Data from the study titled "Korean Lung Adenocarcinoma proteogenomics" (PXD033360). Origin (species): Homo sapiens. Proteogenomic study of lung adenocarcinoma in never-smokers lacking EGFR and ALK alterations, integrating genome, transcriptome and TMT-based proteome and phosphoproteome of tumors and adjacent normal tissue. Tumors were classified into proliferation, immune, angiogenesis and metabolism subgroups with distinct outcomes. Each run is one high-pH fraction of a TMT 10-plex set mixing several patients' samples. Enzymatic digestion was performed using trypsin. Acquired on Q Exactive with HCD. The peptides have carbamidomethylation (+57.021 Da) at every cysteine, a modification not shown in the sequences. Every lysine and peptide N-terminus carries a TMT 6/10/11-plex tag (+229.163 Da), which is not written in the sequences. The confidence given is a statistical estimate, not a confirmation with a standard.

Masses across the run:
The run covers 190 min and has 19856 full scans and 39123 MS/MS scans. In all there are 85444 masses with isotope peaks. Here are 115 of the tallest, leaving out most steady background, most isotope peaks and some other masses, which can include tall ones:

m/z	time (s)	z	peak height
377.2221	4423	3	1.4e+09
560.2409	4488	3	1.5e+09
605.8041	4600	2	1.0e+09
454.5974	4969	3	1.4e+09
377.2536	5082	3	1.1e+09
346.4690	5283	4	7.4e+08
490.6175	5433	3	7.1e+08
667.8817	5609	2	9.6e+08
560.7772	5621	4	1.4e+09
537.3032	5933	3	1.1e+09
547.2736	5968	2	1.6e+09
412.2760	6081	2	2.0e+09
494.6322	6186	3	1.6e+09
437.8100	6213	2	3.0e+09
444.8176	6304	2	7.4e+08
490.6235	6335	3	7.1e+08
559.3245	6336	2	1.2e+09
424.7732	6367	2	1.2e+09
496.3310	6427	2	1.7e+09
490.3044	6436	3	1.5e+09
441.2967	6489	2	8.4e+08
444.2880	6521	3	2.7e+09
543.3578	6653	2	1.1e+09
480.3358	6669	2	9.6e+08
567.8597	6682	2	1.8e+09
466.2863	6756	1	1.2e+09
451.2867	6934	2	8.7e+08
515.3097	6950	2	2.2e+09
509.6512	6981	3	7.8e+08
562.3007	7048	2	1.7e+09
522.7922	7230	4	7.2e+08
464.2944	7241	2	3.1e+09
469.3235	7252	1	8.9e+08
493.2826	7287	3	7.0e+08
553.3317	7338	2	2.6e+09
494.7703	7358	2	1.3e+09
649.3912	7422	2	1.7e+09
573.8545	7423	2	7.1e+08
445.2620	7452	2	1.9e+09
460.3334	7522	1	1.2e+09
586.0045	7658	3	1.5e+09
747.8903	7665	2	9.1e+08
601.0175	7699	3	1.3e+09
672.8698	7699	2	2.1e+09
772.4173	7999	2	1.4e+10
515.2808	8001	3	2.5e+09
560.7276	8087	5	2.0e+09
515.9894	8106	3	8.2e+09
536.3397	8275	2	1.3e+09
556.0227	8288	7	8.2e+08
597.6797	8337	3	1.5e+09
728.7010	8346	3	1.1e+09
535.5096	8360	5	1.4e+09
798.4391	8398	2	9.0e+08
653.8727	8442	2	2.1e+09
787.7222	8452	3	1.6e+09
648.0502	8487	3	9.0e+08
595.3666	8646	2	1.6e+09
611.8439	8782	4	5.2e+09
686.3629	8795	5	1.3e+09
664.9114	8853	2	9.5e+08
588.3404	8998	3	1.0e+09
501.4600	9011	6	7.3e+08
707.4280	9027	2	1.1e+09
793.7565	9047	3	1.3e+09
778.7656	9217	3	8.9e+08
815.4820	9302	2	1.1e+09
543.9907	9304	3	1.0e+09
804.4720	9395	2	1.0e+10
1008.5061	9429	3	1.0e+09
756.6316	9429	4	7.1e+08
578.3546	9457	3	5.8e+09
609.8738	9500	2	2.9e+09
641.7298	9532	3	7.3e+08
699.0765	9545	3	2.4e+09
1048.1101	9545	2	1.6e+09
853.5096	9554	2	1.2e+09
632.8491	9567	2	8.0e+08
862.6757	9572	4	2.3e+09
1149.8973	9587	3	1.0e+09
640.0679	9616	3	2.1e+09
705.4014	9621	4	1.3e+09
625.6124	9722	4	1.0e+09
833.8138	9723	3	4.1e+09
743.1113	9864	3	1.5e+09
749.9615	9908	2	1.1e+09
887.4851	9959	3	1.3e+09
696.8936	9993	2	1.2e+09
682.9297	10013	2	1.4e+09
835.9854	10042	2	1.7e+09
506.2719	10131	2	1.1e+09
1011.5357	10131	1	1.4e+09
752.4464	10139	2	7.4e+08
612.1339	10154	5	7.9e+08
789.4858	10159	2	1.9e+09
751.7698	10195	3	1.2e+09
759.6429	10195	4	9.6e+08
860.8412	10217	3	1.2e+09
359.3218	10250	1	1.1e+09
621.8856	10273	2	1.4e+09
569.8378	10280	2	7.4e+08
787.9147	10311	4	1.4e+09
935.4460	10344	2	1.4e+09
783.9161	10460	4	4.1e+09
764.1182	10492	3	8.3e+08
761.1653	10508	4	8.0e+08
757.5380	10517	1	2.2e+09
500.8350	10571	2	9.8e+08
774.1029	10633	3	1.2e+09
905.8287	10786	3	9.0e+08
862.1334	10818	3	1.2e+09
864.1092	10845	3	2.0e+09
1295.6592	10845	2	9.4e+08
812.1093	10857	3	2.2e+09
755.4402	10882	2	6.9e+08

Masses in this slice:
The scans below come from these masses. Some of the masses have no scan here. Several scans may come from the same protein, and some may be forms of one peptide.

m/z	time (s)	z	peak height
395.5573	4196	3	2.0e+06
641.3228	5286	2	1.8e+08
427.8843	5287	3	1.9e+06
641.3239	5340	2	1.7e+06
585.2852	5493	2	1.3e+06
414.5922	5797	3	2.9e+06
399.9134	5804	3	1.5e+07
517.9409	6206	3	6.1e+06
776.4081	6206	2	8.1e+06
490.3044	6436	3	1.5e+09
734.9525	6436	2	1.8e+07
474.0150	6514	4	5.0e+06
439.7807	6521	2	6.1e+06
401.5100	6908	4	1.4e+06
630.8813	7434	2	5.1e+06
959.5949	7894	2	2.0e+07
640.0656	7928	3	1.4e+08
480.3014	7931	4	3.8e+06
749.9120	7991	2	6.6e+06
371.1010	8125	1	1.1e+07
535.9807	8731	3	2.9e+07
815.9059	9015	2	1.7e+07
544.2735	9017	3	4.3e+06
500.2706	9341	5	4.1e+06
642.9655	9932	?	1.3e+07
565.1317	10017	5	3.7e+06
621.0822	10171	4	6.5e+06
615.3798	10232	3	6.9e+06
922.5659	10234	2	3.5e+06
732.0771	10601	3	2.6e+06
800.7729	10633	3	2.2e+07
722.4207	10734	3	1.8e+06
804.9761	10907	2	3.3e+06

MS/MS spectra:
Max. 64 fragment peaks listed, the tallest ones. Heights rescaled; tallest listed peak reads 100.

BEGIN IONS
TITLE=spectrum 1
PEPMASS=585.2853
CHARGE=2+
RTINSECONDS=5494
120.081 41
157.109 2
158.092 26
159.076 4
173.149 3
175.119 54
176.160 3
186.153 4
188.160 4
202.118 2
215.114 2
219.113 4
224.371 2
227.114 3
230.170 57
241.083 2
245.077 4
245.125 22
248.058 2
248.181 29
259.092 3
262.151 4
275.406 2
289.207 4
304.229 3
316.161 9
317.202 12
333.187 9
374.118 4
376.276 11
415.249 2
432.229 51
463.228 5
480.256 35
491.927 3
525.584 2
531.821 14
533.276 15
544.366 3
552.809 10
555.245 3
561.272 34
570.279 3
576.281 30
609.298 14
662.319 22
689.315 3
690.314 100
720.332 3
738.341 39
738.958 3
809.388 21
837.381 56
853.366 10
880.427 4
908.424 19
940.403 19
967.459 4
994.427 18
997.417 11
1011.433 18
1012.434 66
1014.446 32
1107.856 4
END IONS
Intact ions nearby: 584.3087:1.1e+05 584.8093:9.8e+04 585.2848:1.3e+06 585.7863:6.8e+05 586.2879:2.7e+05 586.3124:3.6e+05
Putative peptide: SDEEFASR [near certain, 99%]
Ion assignments:
- F immonium, 120.081
- y1-H2O, 157.109
- y1-NH3, 158.092
- int. AS, 159.076
- y1, 175.119
- int. FA, 219.113
- intact tag, 230.170
- int. EE-H2O, 241.083
- int. DE, 245.077
- y2-NH3, 245.125
- int. EE, 259.092
- y2, 262.151
- a1, 289.207
- y3-NH3, 316.161
- b1, 317.202
- y3, 333.187
- int. DEE, 374.118
- b2, 432.229
- y4-NH3, 463.228
- y4, 480.256
- a3, 533.276
- b3, 561.272
- precursor-H2O 2+, 576.281
- y5, 609.298
- a4, 662.319
- b4, 690.314
- y6-H2O, 720.332
- y6, 738.341
- a5, 809.388
- b5, 837.381
- y7, 853.366
- a6, 880.427
- b6, 908.424

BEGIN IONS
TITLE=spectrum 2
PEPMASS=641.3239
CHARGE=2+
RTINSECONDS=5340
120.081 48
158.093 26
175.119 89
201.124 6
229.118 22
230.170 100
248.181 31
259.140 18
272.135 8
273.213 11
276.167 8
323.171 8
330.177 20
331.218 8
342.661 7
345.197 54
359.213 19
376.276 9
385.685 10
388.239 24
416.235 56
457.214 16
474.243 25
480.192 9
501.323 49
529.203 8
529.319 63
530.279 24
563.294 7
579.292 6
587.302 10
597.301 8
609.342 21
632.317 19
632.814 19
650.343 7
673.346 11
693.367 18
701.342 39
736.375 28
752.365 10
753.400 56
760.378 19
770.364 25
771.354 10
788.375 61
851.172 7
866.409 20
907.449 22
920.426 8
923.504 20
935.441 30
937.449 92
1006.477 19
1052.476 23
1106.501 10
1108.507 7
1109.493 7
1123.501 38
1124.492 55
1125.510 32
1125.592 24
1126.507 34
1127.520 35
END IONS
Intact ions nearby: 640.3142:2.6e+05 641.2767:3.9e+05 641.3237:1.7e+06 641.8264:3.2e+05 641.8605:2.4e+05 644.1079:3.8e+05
Putative peptide: DANGNSFATR [near certain, 99%]
Ion assignments:
- F immonium, 120.081
- y1-NH3, 158.093
- y1, 175.119
- intact tag, 230.170
- y2-NH3, 259.140
- y2, 276.167
- y3-NH3, 330.177
- b1, 345.197
- a2, 388.239
- b2, 416.235
- b3, 530.279
- y5-H2O, 563.294
- b4, 587.302
- precursor-H2O 2+, 632.317
- precursor-NH3 2+, 632.814
- a5, 673.346
- b5, 701.342
- y7, 752.365
- a6, 760.378
- b6-H2O, 770.364
- b6-NH3, 771.354
- b6, 788.375
- y8, 866.409
- a7, 907.449
- y9-NH3, 920.426
- b7, 935.441
- y9, 937.449
- b8, 1006.477

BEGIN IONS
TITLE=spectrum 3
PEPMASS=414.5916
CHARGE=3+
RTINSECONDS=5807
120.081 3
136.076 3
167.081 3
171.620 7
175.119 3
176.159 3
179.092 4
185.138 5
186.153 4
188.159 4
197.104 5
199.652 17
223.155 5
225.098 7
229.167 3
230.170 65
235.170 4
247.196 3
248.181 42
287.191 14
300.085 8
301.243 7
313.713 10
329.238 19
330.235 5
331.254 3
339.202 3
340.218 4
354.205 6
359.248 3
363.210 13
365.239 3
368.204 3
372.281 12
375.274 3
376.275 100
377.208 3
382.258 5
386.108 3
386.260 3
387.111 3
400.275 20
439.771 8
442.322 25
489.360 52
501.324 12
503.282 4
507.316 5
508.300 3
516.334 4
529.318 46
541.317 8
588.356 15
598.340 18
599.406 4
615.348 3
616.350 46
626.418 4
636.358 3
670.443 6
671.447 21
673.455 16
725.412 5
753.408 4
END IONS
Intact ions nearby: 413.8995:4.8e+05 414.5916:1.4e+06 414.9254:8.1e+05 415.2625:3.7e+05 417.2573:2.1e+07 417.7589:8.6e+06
Putative peptide: GLESHIK [near certain, 99%]
Ion assignments:
- int. SH-CO, 197.104
- int. SH, 225.098
- intact tag, 230.170
- b1, 287.191
- y3 2+, 313.713
- y1-NH3, 359.248
- b5-H2O 2+, 368.204
- a2, 372.281
- y1, 376.275
- b5 2+, 377.208
- b2, 400.275
- y2, 489.360
- a3, 501.324
- b3, 529.318
- a4, 588.356
- b4-H2O, 598.340
- b4, 616.350
- y3, 626.418
- a5, 725.412
- b5, 753.408

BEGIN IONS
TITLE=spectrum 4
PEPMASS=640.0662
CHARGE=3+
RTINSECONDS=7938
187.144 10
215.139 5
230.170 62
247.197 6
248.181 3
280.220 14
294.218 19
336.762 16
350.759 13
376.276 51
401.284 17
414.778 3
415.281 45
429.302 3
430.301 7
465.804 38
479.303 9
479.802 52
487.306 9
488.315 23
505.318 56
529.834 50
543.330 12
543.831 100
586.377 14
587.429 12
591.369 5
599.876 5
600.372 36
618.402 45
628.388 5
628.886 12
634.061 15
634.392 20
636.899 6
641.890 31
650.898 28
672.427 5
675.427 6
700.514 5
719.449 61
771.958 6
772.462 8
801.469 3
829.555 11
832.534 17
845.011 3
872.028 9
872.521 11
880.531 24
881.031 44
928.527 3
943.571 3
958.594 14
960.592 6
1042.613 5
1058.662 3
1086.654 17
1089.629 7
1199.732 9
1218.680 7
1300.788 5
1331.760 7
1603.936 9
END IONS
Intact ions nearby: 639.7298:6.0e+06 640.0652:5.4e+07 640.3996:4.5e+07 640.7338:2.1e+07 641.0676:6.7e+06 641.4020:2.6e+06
Putative peptide: KIEEQLTLEK [near certain, 99%]
Ion assignments:
- int. LT-CO, 187.144
- int. LT, 215.139
- intact tag, 230.170
- b1 2+, 294.218
- b2 2+, 350.759
- y1, 376.276
- b3 2+, 415.281
- b4 2+, 479.802
- y2-H2O, 487.306
- y2, 505.318
- b5 2+, 543.831
- b1, 587.429
- b6-H2O 2+, 591.369
- b6 2+, 600.372
- y3, 618.402
- precursor-H2O 3+, 634.061
- precursor-NH3 3+, 634.392
- b7-H2O 2+, 641.890
- b7 2+, 650.898
- b2, 700.514
- y4, 719.449
- b9 2+, 771.958
- b9 2+ iso1, 772.462
- b3, 829.555
- y5, 832.534
- y6-NH3, 943.571
- b4, 958.594
- y6, 960.592
- a5, 1058.662
- b5, 1086.654
- y7, 1089.629
- b6, 1199.732
- y8, 1218.680
- b7, 1300.788
- y9, 1331.760

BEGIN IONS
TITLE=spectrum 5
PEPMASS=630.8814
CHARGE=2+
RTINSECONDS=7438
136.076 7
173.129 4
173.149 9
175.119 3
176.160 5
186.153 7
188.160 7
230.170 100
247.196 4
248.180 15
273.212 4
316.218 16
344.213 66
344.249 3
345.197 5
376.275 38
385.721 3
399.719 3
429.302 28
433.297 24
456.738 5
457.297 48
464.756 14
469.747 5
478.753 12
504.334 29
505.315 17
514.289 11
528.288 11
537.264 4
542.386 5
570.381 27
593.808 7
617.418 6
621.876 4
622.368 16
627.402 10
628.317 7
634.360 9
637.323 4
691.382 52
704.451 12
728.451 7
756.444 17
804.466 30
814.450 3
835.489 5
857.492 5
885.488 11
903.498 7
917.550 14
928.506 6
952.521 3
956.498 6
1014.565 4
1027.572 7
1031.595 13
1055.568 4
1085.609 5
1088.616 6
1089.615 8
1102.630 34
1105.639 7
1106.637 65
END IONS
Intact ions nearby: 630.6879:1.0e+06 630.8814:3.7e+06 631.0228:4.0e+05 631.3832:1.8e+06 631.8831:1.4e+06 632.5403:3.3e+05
Putative peptide: NLLGEEK [near certain, 99%]
Ion assignments:
- intact tag, 230.170
- a1, 316.218
- b1, 344.213
- y1, 376.275
- a2, 429.302
- b2, 457.297
- y2, 505.315
- a3, 542.386
- b3, 570.381
- precursor-H2O 2+, 621.876
- precursor-NH3 2+, 622.368
- b4, 627.402
- y3, 634.360
- y4, 691.382
- a5, 728.451
- b5, 756.444
- y5, 804.466
- a6, 857.492
- b6, 885.488
- y6, 917.550

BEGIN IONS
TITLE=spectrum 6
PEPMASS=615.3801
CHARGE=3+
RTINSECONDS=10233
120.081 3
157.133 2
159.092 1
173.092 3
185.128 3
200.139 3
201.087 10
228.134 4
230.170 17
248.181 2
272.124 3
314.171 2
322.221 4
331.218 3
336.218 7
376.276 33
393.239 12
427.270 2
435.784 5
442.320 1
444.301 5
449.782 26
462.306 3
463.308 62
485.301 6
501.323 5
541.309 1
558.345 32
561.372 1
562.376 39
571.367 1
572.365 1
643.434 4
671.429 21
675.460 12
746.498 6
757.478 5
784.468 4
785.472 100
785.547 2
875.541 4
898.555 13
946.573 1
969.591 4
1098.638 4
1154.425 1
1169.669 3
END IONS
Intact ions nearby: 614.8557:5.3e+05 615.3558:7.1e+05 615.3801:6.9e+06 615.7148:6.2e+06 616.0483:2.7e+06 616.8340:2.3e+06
Putative peptide: TIGGINIAEALVSK [near certain, 99%]
Ion assignments:
- int. IA-CO, 157.133
- int. AE-CO, 173.092
- int. IA, 185.128
- int. IN-CO, 200.139
- int. AE, 201.087
- int. IN, 228.134
- intact tag, 230.170
- int. AEA, 272.124
- int. IAE, 314.171
- b1, 331.218
- y1, 376.276
- b2, 444.301
- y2, 463.308
- b3, 501.323
- b4, 558.345
- y3, 562.376
- a5, 643.434
- b5, 671.429
- y4, 675.460
- y5, 746.498
- a6, 757.478
- b6, 785.472
- y6, 875.541
- b7, 898.555
- y7, 946.573
- b8, 969.591
- b9, 1098.638
- b10, 1169.669

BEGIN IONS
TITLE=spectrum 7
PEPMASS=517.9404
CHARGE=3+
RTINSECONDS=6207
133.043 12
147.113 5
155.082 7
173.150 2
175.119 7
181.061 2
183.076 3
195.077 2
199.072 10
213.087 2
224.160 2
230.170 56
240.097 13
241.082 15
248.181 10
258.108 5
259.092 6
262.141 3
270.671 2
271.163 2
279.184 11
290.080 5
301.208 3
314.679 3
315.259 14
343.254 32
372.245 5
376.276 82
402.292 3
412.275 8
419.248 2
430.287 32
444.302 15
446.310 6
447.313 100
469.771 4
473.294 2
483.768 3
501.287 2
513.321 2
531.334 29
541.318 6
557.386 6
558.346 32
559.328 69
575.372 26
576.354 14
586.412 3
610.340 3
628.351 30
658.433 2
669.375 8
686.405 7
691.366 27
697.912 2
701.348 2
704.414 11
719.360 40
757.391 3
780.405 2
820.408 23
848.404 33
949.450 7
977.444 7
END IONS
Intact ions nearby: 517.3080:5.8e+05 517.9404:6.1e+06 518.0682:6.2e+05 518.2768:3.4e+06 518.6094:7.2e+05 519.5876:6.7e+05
Putative peptide: LSECEEQAK [near certain, 99%]
Ion assignments:
- C(cam) immonium, 133.043
- y2 2+, 224.160
- intact tag, 230.170
- int. EQ-H2O, 240.097
- int. EE-H2O, 241.082
- int. EQ, 258.108
- int. EE, 259.092
- int. EC, 290.080
- a1, 315.259
- b1, 343.254
- y1, 376.276
- a2, 402.292
- b2-H2O, 412.275
- b2, 430.287
- y2, 447.313
- a3, 531.334
- b3-H2O, 541.318
- y3-NH3, 558.346
- b3, 559.328
- y3, 575.372
- y4-H2O, 686.405
- a4, 691.366
- b4-H2O, 701.348
- y4, 704.414
- b4, 719.360
- a5, 820.408
- b5, 848.404
- a6, 949.450
- b6, 977.444

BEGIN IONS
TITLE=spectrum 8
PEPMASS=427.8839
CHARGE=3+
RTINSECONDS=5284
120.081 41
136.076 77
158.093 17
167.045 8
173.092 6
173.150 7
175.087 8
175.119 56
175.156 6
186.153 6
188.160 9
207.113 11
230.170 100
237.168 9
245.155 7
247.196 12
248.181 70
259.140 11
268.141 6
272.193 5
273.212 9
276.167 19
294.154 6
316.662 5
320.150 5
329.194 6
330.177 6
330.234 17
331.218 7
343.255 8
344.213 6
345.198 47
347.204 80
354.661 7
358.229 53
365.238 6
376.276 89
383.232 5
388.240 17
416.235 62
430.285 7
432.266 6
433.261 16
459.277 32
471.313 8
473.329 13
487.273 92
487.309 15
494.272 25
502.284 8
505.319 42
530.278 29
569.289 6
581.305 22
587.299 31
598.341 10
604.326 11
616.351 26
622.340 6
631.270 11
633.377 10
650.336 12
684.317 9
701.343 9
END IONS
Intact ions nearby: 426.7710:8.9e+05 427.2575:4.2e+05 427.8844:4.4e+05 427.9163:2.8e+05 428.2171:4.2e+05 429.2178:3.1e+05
Same neutral mass as scan 2, at another charge. The peaks in common include that scan's b1, b2, b3, b4, b5, y1 and y2.
Putative peptide: DANGNSFATR [near certain, 99%]
Ion assignments:
- F immonium, 120.081
- y1-NH3, 158.093
- y1, 175.119
- intact tag, 230.170
- y2-NH3, 259.140
- y2, 276.167
- y3-H2O, 329.194
- y3-NH3, 330.177
- b1, 345.198
- y3, 347.204
- a2, 388.240
- b2, 416.235
- y4, 494.272
- a3, 502.284
- b3, 530.278
- b4-H2O, 569.289
- y5, 581.305
- b4, 587.299
- b5-NH3, 684.317
- b5, 701.343

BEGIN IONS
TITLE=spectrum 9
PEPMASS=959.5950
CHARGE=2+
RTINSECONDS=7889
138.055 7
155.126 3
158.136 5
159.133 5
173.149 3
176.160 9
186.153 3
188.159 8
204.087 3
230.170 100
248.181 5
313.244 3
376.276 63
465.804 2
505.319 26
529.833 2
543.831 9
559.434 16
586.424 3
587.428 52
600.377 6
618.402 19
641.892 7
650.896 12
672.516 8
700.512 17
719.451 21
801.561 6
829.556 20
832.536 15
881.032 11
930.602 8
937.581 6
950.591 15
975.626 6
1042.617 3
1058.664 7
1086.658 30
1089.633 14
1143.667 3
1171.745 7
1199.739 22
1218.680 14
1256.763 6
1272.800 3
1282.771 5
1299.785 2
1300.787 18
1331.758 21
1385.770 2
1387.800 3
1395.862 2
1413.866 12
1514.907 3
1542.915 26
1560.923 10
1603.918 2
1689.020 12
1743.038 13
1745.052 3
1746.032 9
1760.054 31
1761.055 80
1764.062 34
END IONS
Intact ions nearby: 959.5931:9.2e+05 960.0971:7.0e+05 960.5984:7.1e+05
The same neutral mass as scan 4, in a different charge state. The peaks in common include that scan's y1, y2, y3, y4, y5, y7, y8 and y9.
Putative peptide: KIEEQLTLEK [near certain, 99%]
Ion assignments:
- intact tag, 230.170
- y1, 376.276
- y2, 505.319
- b5 2+, 543.831
- a1, 559.434
- b1, 587.428
- b6 2+, 600.377
- y3, 618.402
- b7-H2O 2+, 641.892
- b7 2+, 650.896
- a2, 672.516
- b2, 700.512
- y4, 719.451
- a3, 801.561
- b3, 829.556
- y5, 832.536
- precursor-H2O 2+, 950.591
- a5, 1058.664
- b5, 1086.658
- y7, 1089.633
- a6, 1171.745
- b6, 1199.739
- y8, 1218.680
- a7, 1272.800
- b7-H2O, 1282.771
- b7, 1300.787
- y9, 1331.758
- b8-H2O, 1395.862
- b8, 1413.866
- b9, 1542.915

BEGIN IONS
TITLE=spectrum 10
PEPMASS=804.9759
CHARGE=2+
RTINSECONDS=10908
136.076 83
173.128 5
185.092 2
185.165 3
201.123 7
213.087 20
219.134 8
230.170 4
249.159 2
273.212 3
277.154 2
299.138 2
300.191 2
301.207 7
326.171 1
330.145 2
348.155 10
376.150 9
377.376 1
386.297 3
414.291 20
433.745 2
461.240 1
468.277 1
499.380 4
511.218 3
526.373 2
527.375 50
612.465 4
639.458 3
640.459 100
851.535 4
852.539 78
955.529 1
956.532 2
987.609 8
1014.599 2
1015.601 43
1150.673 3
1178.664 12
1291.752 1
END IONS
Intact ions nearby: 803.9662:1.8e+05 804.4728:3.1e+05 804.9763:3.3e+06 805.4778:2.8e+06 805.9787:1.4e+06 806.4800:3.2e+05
Putative peptide: ALLLPDYYLVTV [near certain, 99%]
Ion assignments:
- Y immonium, 136.076
- int. PD-CO, 185.092
- y2-H2O, 201.123
- int. PD, 213.087
- y2, 219.134
- intact tag, 230.170
- int. YL-CO, 249.159
- a1, 273.212
- int. YL, 277.154
- y3-H2O, 300.191
- b1, 301.207
- int. LPD, 326.171
- int. PDY, 376.150
- a2, 386.297
- b2, 414.291
- a3, 499.380
- b3, 527.375
- a4, 612.465
- b4, 640.459
- b6, 852.539
- a7, 987.609
- b7, 1015.601
- a8, 1150.673
- b8, 1178.664
- b9, 1291.752

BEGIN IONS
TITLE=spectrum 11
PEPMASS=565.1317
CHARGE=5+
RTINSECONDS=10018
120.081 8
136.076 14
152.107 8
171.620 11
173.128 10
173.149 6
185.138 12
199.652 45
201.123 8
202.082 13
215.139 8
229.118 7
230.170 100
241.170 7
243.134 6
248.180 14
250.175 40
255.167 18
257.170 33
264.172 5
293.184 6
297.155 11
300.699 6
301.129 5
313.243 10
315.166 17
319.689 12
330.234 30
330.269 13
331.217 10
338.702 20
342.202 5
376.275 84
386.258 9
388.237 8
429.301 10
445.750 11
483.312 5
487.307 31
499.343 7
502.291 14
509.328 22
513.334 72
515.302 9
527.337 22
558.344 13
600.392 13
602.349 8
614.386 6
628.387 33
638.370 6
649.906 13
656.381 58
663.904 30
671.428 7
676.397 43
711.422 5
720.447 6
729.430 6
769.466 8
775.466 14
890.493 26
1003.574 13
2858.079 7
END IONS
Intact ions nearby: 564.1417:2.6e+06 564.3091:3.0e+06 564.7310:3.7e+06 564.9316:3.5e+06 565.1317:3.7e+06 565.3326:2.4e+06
Putative peptide: M[Oxidation]LTELEKALNSIIDVYHK with an M+1 precursor [very likely, 85%]; or something else [long shot, 15%]
Ion assignments:
- Y immonium, 136.076
- intact tag, 230.170
- y2 2+, 257.170
- int. LNS-H2O, 297.155
- int. LNS, 315.166
- y3 2+, 338.702
- int. IID, 342.202
- y1, 376.275
- y4 2+, 388.237
- y5 2+, 445.750
- y6 2+, 502.291
- y2, 513.334
- b3-CH4SO, 527.337
- int. EKA, 558.344
- int. LEK, 600.392
- y8 2+, 602.349
- b4-CH4SO, 656.381
- int. LEKA, 671.428
- y3, 676.397
- int. ELEK, 729.430
- b5-CH4SO, 769.466
- y4, 775.466
- y5, 890.493
- y6, 1003.574

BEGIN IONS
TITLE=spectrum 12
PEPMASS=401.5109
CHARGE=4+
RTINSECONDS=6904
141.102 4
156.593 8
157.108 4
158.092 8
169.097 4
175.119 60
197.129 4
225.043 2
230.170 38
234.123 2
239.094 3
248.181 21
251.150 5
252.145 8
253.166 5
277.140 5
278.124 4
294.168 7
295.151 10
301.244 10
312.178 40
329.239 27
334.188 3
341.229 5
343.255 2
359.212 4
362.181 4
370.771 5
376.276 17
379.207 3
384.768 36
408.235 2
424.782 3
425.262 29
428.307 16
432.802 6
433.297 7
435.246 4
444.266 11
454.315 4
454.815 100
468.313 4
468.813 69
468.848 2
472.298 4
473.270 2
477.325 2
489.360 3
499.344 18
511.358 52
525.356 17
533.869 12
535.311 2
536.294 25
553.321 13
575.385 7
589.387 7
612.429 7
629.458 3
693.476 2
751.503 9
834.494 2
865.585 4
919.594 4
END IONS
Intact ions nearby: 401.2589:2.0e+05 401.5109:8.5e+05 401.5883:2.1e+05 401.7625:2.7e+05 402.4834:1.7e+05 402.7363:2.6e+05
Putative peptide: VVAIRPAIQIHR with an M+1 precursor [near certain, 99%]
Ion assignments:
- int. PA-CO, 141.102
- y2 2+, 156.593
- y1-H2O, 157.108
- y1-NH3, 158.092
- int. PA, 169.097
- y1, 175.119
- intact tag, 230.170
- int. IH, 251.150
- y2-H2O, 294.168
- y2-NH3, 295.151
- a1, 301.244
- y2, 312.178
- b1, 329.239
- int. AIR, 341.229
- int. QIH, 379.207
- b5 2+, 384.768
- y3-NH3, 408.235
- b6-NH3 2+, 424.782
- y3, 425.262
- b2, 428.307
- b6 2+, 433.297
- b7 2+, 468.813
- b3, 499.344
- b8 2+, 525.356
- y4-H2O, 535.311
- y4-NH3, 536.294
- y4, 553.321
- b9 2+, 589.387
- b4, 612.429
- b5-NH3, 751.503
- y7, 834.494
- b6, 865.585
- b7-NH3, 919.594

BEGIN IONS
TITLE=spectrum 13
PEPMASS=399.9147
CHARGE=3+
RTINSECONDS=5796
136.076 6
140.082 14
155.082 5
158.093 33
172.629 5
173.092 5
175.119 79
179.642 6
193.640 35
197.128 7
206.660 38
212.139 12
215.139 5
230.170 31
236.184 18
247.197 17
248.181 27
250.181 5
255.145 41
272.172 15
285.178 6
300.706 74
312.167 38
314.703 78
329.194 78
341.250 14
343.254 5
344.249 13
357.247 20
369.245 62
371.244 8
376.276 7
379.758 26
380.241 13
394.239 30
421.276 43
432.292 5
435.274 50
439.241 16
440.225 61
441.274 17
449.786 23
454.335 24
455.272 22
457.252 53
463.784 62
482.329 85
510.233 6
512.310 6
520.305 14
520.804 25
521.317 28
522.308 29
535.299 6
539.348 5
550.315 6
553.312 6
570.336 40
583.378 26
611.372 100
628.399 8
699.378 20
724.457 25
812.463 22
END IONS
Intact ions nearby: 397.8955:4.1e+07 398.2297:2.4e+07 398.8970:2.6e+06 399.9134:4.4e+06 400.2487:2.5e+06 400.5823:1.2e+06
Putative peptide: ILERQGPR [very likely, 95%]
Ion assignments:
- y1-NH3, 158.093
- y1, 175.119
- intact tag, 230.170
- y2-NH3, 255.145
- y2, 272.172
- y3-NH3, 312.167
- y3, 329.194
- b1, 343.254
- b4 2+, 371.244
- precursor-NH3 3+, 394.239
- b5 2+, 435.274
- y4-H2O, 439.241
- y4-NH3, 440.225
- b6-NH3 2+, 455.272
- y4, 457.252
- b6 2+, 463.784
- b7 2+, 512.310
- b4-NH3, 724.457

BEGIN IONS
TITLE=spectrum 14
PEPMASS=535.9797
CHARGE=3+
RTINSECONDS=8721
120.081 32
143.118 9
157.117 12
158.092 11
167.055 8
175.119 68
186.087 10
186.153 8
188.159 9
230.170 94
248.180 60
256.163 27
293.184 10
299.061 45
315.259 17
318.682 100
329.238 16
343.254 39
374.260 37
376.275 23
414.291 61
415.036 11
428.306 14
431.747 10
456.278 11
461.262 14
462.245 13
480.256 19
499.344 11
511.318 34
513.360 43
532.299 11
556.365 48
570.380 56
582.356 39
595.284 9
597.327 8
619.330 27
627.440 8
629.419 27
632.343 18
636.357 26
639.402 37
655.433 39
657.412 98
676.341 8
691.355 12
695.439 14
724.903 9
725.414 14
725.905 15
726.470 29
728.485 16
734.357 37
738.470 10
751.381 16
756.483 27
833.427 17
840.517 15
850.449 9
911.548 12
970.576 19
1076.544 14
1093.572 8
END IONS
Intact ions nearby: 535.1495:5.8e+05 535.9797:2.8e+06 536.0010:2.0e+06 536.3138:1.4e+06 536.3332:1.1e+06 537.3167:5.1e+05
Putative peptide: LAVGSVVDSAFRR [near certain, 99%]
Ion assignments:
- F immonium, 120.081
- y1-NH3, 158.092
- y1, 175.119
- intact tag, 230.170
- a1, 315.259
- y5 2+, 318.682
- b1, 343.254
- b2, 414.291
- y3-NH3, 461.262
- int. SAFR, 462.245
- b3, 513.360
- y4-NH3, 532.299
- b4, 570.380
- y5-NH3, 619.330
- a5, 629.419
- y12 2+, 632.343
- y5, 636.357
- b5-H2O, 639.402
- b5, 657.412
- a6, 728.485
- y6-NH3, 734.357
- b6-H2O, 738.470
- y6, 751.381
- b6, 756.483
- y7-NH3, 833.427
- y7, 850.449
- b8, 970.576
- y10-NH3, 1076.544
- y10, 1093.572

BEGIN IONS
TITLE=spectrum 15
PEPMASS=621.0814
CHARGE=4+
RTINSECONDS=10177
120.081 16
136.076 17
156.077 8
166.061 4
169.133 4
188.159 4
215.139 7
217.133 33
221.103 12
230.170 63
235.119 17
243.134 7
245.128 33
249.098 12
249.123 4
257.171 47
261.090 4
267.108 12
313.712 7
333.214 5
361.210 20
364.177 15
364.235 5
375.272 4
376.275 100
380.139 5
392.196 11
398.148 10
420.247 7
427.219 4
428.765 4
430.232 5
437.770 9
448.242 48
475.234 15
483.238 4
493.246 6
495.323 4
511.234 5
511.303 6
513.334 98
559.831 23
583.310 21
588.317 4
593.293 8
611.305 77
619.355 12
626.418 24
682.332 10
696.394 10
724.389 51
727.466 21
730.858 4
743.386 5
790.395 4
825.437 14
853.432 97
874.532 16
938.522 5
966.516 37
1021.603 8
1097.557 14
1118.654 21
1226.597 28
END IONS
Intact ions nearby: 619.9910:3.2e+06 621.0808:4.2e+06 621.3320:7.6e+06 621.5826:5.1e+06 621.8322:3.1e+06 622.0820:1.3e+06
Putative peptide: MSYLELMEHPFFTLHK [near certain, 99%]
Ion assignments:
- F immonium, 120.081
- Y immonium, 136.076
- int. TL, 215.139
- int. PF-CO, 217.133
- intact tag, 230.170
- int. HP, 235.119
- int. LE, 243.134
- int. PF, 245.128
- int. EH-H2O, 249.098
- int. FT, 249.123
- y2 2+, 257.171
- int. ME, 261.090
- int. EH, 267.108
- y3 2+, 313.712
- a1, 333.214
- b1, 361.210
- y4 2+, 364.235
- y1, 376.275
- int. MEH-H2O, 380.139
- int. PFF, 392.196
- int. MEH, 398.148
- a2, 420.247
- y5-H2O 2+, 428.765
- b2-H2O, 430.232
- y5 2+, 437.770
- b2, 448.242
- int. PFFT, 493.246
- y2-H2O, 495.323
- int. LMEH, 511.234
- y6 2+, 511.303
- y2, 513.334
- y7 2+, 559.831
- a3, 583.310
- b3-H2O, 593.293
- b3, 611.305
- y8-H2O 2+, 619.355
- y3, 626.418
- b9 2+, 682.332
- a4, 696.394
- b4, 724.389
- y4, 727.466
- b10 2+, 730.858
- int. PFFTLH, 743.386
- a5, 825.437
- b5, 853.432
- y5, 874.532
- a6, 938.522
- b6, 966.516
- y6, 1021.603
- b7, 1097.557
- y7, 1118.654
- b8, 1226.597

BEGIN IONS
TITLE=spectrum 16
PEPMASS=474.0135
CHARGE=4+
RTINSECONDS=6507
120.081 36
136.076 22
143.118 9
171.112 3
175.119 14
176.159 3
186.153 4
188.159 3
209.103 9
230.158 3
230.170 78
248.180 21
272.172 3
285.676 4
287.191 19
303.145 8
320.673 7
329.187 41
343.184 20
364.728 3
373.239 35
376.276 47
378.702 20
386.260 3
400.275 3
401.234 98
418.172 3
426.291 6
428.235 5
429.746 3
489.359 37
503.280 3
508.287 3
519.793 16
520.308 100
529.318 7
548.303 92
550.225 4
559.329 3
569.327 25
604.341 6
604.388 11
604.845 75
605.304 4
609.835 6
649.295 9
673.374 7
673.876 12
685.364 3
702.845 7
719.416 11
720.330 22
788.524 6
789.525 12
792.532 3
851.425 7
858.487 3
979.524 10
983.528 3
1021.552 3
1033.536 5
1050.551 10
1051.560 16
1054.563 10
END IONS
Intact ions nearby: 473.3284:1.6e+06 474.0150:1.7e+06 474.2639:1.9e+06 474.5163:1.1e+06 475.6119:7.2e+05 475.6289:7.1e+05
Putative peptide: GNFHAVYRDDLK [near certain, 99%]
Ion assignments:
- F immonium, 120.081
- Y immonium, 136.076
- int. AV-CO, 143.118
- int. AV, 171.112
- int. HA, 209.103
- intact tag, 230.170
- b1, 287.191
- b4 2+, 343.184
- a2, 373.239
- y1, 376.276
- b5 2+, 378.702
- b2, 401.234
- b6 2+, 428.235
- y5-NH3 2+, 429.746
- y2, 489.359
- y6 2+, 519.793
- a3, 520.308
- b3, 548.303
- int. YRDD, 550.225
- y7 2+, 569.327
- y3, 604.388
- y8 2+, 604.845
- y9 2+, 673.374
- b4, 685.364
- b10 2+, 702.845
- y4, 719.416
- y5-NH3, 858.487
- y6-NH3, 1021.552

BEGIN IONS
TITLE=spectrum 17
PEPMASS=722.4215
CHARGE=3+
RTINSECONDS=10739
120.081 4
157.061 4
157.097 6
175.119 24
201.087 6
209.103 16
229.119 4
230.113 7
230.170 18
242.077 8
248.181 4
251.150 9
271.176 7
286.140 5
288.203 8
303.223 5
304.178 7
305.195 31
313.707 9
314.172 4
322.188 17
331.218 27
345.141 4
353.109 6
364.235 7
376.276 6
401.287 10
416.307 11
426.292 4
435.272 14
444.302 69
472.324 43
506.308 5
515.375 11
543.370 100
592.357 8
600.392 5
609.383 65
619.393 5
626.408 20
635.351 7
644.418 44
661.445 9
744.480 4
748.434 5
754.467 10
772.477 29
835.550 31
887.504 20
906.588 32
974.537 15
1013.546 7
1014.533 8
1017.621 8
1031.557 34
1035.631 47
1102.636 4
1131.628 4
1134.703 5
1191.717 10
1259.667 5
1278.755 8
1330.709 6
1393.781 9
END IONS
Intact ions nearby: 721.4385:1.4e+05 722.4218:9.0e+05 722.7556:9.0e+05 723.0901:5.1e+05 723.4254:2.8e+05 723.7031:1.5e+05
Putative peptide: TLVTQN[Deamidated]SGVEALIHAILR [near certain, 99%]
Ion assignments:
- int. GV, 157.097
- y1, 175.119
- int. EA, 201.087
- int. HA, 209.103
- int. VE, 229.119
- int. TQ, 230.113
- intact tag, 230.170
- int. IH, 251.150
- y2-NH3, 271.176
- int. GVE, 286.140
- y2, 288.203
- a1, 303.223
- y5 2+, 305.195
- int. EAL, 314.172
- int. IHA, 322.188
- b1, 331.218
- int. TQN[Deamidated], 345.141
- int. LIH, 364.235
- y3, 401.287
- a2, 416.307
- b2-H2O, 426.292
- int. ALIH, 435.272
- b2, 444.302
- y4, 472.324
- a3, 515.375
- b3, 543.370
- y5-NH3, 592.357
- y5, 609.383
- b4-H2O, 626.408
- b4, 644.418
- a5, 744.480
- b5-H2O, 754.467
- b5, 772.477
- y7, 835.550
- b6, 887.504
- y8, 906.588
- b7, 974.537
- b8-H2O, 1013.546
- b8-NH3, 1014.533
- y9-H2O, 1017.621
- b8, 1031.557
- y9, 1035.631
- y10, 1134.703
- y11, 1191.717
- b10, 1259.667
- y12, 1278.755
- b11, 1330.709
- y13, 1393.781

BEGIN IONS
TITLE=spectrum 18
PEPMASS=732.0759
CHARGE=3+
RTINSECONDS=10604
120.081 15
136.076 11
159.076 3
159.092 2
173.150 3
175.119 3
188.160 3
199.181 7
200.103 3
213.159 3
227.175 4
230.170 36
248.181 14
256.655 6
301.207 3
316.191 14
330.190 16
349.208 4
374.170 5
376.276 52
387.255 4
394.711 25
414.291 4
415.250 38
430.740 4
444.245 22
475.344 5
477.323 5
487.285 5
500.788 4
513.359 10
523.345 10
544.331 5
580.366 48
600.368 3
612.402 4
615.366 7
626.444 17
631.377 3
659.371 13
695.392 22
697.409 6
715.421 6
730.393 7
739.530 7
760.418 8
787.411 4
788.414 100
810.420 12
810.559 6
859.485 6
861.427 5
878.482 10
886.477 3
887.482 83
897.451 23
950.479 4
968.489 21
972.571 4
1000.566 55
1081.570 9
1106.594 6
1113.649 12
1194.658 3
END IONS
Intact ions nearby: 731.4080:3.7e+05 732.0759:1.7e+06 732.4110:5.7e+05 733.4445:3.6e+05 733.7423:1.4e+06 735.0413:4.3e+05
Putative peptide: GQPFEVLIIASDDGFK [near certain, 99%]
Ion assignments:
- F immonium, 120.081
- int. AS, 159.076
- int. LI-CO, 199.181
- int. VL, 213.159
- int. LI, 227.175
- intact tag, 230.170
- int. PFE, 374.170
- y1, 376.276
- a2, 387.255
- b2, 415.250
- y2, 523.345
- y3, 580.366
- a4, 631.377
- b4, 659.371
- y4, 695.392
- a5, 760.418
- b5, 788.414
- y5, 810.420
- a6, 859.485
- b6, 887.482
- y6, 897.451
- y7-H2O, 950.479
- y7, 968.489
- a7, 972.571
- b7, 1000.566
- y8, 1081.570
- b8, 1113.649
- y9, 1194.658

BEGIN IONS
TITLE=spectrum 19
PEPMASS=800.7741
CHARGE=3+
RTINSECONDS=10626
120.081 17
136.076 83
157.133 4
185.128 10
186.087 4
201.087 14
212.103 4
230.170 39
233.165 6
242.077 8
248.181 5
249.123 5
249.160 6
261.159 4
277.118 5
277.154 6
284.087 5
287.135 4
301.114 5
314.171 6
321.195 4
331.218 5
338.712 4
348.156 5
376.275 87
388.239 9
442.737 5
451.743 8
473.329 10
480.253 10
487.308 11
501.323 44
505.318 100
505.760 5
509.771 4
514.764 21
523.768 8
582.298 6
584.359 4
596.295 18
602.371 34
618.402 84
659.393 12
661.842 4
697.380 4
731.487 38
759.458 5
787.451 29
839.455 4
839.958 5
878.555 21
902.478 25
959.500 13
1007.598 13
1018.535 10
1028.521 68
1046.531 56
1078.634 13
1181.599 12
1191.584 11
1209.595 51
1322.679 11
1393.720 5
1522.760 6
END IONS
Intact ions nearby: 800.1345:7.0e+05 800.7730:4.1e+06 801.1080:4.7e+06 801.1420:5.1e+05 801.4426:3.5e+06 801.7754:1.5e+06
Putative peptide: TGITGQDGSYLAEFLLEK [near certain, 99%]
Ion assignments:
- F immonium, 120.081
- Y immonium, 136.076
- int. LA-CO, 157.133
- int. LA, 185.128
- int. GQ, 186.087
- int. AE, 201.087
- intact tag, 230.170
- int. FL-CO, 233.165
- int. EF-CO, 249.123
- int. YL-CO, 249.160
- int. FL, 261.159
- int. EF, 277.118
- int. YL, 277.154
- int. TGQ, 287.135
- int. GQD, 301.114
- int. LAE, 314.171
- b1, 331.218
- int. AEF, 348.156
- y1, 376.275
- b2, 388.239
- a3, 473.329
- y2-H2O, 487.308
- b3, 501.323
- y2, 505.318
- b4-H2O, 584.359
- b4, 602.371
- y3, 618.402
- b5, 659.393
- y4, 731.487
- a6, 759.458
- b6, 787.451
- y5, 878.555
- b7, 902.478
- b8, 959.500
- y6, 1007.598
- a9, 1018.535
- b9-H2O, 1028.521
- b9, 1046.531
- y7, 1078.634
- a10, 1181.599
- b10-H2O, 1191.584
- b10, 1209.595
- b11, 1322.679
- b12, 1393.720
- b13, 1522.760

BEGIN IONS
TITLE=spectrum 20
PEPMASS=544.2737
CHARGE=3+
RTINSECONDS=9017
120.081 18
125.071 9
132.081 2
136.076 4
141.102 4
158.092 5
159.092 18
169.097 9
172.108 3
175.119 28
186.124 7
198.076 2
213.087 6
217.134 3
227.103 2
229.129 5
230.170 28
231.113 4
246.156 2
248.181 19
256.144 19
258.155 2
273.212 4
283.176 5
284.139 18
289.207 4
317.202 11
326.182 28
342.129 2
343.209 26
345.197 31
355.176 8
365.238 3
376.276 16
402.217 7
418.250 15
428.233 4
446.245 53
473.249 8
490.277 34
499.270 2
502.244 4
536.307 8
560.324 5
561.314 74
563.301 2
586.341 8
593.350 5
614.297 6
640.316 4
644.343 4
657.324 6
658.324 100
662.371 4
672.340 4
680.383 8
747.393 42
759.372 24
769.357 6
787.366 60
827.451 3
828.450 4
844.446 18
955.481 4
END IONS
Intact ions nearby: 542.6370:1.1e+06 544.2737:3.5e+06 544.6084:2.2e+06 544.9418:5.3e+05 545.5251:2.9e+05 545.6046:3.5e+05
Putative peptide: DTPDEPWAFPAR [near certain, 99%]
Ion assignments:
- F immonium, 120.081
- int. PA-CO, 141.102
- y1-NH3, 158.092
- W immonium, 159.092
- int. PA, 169.097
- y3 2+, 172.108
- y1, 175.119
- int. PD, 213.087
- int. EP, 227.103
- y2-NH3, 229.129
- intact tag, 230.170
- y2, 246.156
- int. PW-CO, 256.144
- int. PW, 284.139
- a1, 317.202
- y3-NH3, 326.182
- int. PDE, 342.129
- y3, 343.209
- b1, 345.197
- int. PWA, 355.176
- a2, 418.250
- b2-H2O, 428.233
- b2, 446.245
- y4-NH3, 473.249
- y4, 490.277
- int. PWAF, 502.244
- y5, 561.314
- b4-H2O, 640.316
- b4, 658.324
- y6, 747.393
- a5, 759.372
- b5-H2O, 769.357
- b5, 787.366
- y7, 844.446
- y8-H2O, 955.481

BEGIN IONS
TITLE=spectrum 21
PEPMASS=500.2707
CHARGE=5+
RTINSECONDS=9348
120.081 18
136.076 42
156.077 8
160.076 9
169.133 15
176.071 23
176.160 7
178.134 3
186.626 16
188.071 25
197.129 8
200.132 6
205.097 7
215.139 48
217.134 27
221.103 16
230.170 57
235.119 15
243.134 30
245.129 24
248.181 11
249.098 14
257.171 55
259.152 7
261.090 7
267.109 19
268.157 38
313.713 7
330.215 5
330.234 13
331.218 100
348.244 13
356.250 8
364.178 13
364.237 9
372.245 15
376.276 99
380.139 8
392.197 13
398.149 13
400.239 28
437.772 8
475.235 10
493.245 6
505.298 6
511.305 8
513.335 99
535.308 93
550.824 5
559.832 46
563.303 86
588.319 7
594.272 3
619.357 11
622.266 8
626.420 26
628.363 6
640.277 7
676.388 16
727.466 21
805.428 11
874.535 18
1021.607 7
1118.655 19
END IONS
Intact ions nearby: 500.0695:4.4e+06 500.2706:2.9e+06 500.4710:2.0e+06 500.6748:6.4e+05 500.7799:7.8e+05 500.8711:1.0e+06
Compared with scan 15, the neutral mass is about 16.02 Da heavier. Recurring here: that scan's y4, y4 2+, y5, y5 2+, y6, y6 2+, y7 and y7 2+.
Putative peptide: M[Oxidation]SYLELMEHPFFTLHK [likely, 65%]; or MSYLELM[Oxidation]EHPFFTLHK [long shot, 25%]
Ion assignments (first sequence):
- F immonium, 120.081
- Y immonium, 136.076
- intact tag, 230.170
- y2 2+, 257.171
- y3 2+, 313.713
- y4 2+, 364.237
- y1, 376.276
- int. MEH-H2O, 380.139
- int. PFF, 392.197
- int. MEH, 398.149
- b2-CH4SO, 400.239
- y5 2+, 437.772
- int. PFFT, 493.245
- y6 2+, 511.305
- y2, 513.335
- y7-H2O 2+, 550.824
- y7 2+, 559.832
- b3-CH4SO, 563.303
- y8-H2O 2+, 619.357
- y3, 626.420
- y8 2+, 628.363
- b4-CH4SO, 676.388
- y4, 727.466
- b5-CH4SO, 805.428
- y5, 874.535
- y6, 1021.607
- y7, 1118.655

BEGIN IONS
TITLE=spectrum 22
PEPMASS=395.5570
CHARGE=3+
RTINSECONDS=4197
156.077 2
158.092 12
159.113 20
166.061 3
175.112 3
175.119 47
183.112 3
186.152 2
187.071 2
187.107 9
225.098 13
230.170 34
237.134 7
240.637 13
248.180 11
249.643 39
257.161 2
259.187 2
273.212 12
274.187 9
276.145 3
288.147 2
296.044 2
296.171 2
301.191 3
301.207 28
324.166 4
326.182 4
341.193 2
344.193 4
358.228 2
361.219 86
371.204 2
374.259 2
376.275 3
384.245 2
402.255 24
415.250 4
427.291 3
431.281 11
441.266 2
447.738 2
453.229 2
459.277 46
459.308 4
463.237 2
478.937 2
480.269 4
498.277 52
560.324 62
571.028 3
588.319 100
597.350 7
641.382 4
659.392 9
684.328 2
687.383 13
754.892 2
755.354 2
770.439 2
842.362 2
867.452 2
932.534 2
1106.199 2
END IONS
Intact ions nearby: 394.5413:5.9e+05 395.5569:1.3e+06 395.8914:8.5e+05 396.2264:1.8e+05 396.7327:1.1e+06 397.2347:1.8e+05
Putative peptide: ATGEVHSVR [near certain, 99%]
Ion assignments:
- y1-NH3, 158.092
- int. SV-CO, 159.113
- y1, 175.119
- int. GE, 187.071
- int. SV, 187.107
- int. HS, 225.098
- intact tag, 230.170
- int. VH, 237.134
- y4-H2O 2+, 240.637
- y4 2+, 249.643
- y2-NH3, 257.161
- a1, 273.212
- y2, 274.187
- b1, 301.207
- int. VHS, 324.166
- y3-NH3, 344.193
- y3, 361.219
- a2, 374.259
- b2-H2O, 384.245
- b2, 402.255
- a3, 431.281
- b3-H2O, 441.266
- b3, 459.277
- y4-H2O, 480.269
- y4, 498.277
- a4, 560.324
- b4, 588.319
- y5, 597.350
- a5, 659.392
- b5, 687.383

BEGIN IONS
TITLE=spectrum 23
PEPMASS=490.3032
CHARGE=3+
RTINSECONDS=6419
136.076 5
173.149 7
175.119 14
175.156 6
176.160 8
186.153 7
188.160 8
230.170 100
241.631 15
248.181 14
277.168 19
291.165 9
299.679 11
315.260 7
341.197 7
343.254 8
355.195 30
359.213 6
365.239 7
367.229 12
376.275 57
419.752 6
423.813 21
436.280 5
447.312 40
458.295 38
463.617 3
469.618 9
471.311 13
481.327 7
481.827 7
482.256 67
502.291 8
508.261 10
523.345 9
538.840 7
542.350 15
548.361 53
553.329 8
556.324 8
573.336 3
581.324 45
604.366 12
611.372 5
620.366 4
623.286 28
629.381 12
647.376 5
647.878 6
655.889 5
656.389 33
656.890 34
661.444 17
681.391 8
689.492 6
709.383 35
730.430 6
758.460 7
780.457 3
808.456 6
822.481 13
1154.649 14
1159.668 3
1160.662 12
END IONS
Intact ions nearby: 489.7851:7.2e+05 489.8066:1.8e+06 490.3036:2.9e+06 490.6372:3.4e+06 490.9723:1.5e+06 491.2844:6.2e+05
Putative peptide: HDVQVLTAK [near certain, 99%]
Ion assignments:
- intact tag, 230.170
- b2 2+, 241.631
- b3 2+, 291.165
- b4 2+, 355.195
- b1, 367.229
- y1, 376.275
- y6-NH3 2+, 436.280
- y2, 447.312
- b2, 482.256
- y3, 548.361
- a3, 553.329
- b3, 581.324
- y4, 661.444
- a4, 681.391
- b4, 709.383
- a5, 780.457
- b5, 808.456

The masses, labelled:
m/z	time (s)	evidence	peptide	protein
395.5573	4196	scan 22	ATGEVHSVR	GMDS
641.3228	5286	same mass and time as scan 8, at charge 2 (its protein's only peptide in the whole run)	DANGNSFATR	RPS4X (or a close relative) (rests on one peptide)
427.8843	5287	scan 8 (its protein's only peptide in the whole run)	DANGNSFATR	RPS4X (or a close relative) (rests on one peptide)
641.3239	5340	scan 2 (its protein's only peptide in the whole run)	DANGNSFATR	RPS4X (or a close relative) (rests on one peptide)
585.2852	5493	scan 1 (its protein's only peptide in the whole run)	SDEEFASR	ARHGEF7 (or a close relative) (rests on one peptide)
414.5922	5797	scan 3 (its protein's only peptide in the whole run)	GLESHIK	C17orf75 (rests on one peptide)
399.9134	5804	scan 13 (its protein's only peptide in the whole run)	ILERQGPR	FHIP1B (rests on one peptide)
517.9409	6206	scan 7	LSECEEQAK	SND1
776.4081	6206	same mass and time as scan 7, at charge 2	LSECEEQAK	SND1
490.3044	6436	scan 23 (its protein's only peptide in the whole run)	HDVQVLTAK	CSPG4 (rests on one peptide)
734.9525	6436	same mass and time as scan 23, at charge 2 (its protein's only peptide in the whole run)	HDVQVLTAK	CSPG4 (rests on one peptide)
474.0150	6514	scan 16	GNFHAVYRDDLK	S100A8
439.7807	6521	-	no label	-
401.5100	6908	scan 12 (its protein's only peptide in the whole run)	VVAIRPAIQIHR with an M+1 precursor	CSPG4 (rests on one peptide)
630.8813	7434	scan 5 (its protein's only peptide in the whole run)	NLLGEEK	REEP5 (rests on one peptide)
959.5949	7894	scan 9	KIEEQLTLEK	SERPINB1
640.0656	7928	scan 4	KIEEQLTLEK	SERPINB1
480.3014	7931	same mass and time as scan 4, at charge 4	KIEEQLTLEK	SERPINB1
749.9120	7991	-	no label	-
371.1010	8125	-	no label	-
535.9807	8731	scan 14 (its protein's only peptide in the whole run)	LAVGSVVDSAFRR	PODN (rests on one peptide)
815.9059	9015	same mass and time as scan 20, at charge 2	DTPDEPWAFPAR	SND1
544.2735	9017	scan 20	DTPDEPWAFPAR	SND1
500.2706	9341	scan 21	M[Oxidation]SYLELMEHPFFTLHK (site uncertain)	MAP2K3
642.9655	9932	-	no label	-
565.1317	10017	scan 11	M[Oxidation]LTELEKALNSIIDVYHK with an M+1 precursor	S100A8
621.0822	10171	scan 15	MSYLELMEHPFFTLHK	MAP2K3
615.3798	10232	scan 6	TIGGINIAEALVSK	SND1
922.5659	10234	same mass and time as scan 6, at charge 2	TIGGINIAEALVSK	SND1
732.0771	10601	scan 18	GQPFEVLIIASDDGFK	LGALS7
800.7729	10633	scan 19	TGITGQDGSYLAEFLLEK	GMDS
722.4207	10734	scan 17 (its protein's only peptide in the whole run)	TLVTQN[Deamidated]SGVEALIHAILR	JUP (rests on one peptide)
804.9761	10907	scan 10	ALLLPDYYLVTV	SND1

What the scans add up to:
- Scans 6, 7, 10 and 20: 4 peptides of Staphylococcal nuclease domain-containing protein 1 (SND1, Q7KZF4). These scans cover residues 72-83, 149-157, 210-221 and 444-457 of its 910 residues.
- Scans 11 and 16: 2 peptides of Protein S100-A8 (S100A8, P05109). These scans cover residues 1-18 and 24-35 of its 93 residues.
- Scans 12 and 23: 2 peptides of Chondroitin sulfate proteoglycan 4 (CSPG4, Q6UVK1). These scans cover residues 656-667 and 2255-2263 of its 2322 residues.
- Scans 19 and 22: 2 peptides of GDP-mannose 4,6 dehydratase (GMDS, O60547). These scans cover residues 29-46 and 274-282 of its 372 residues.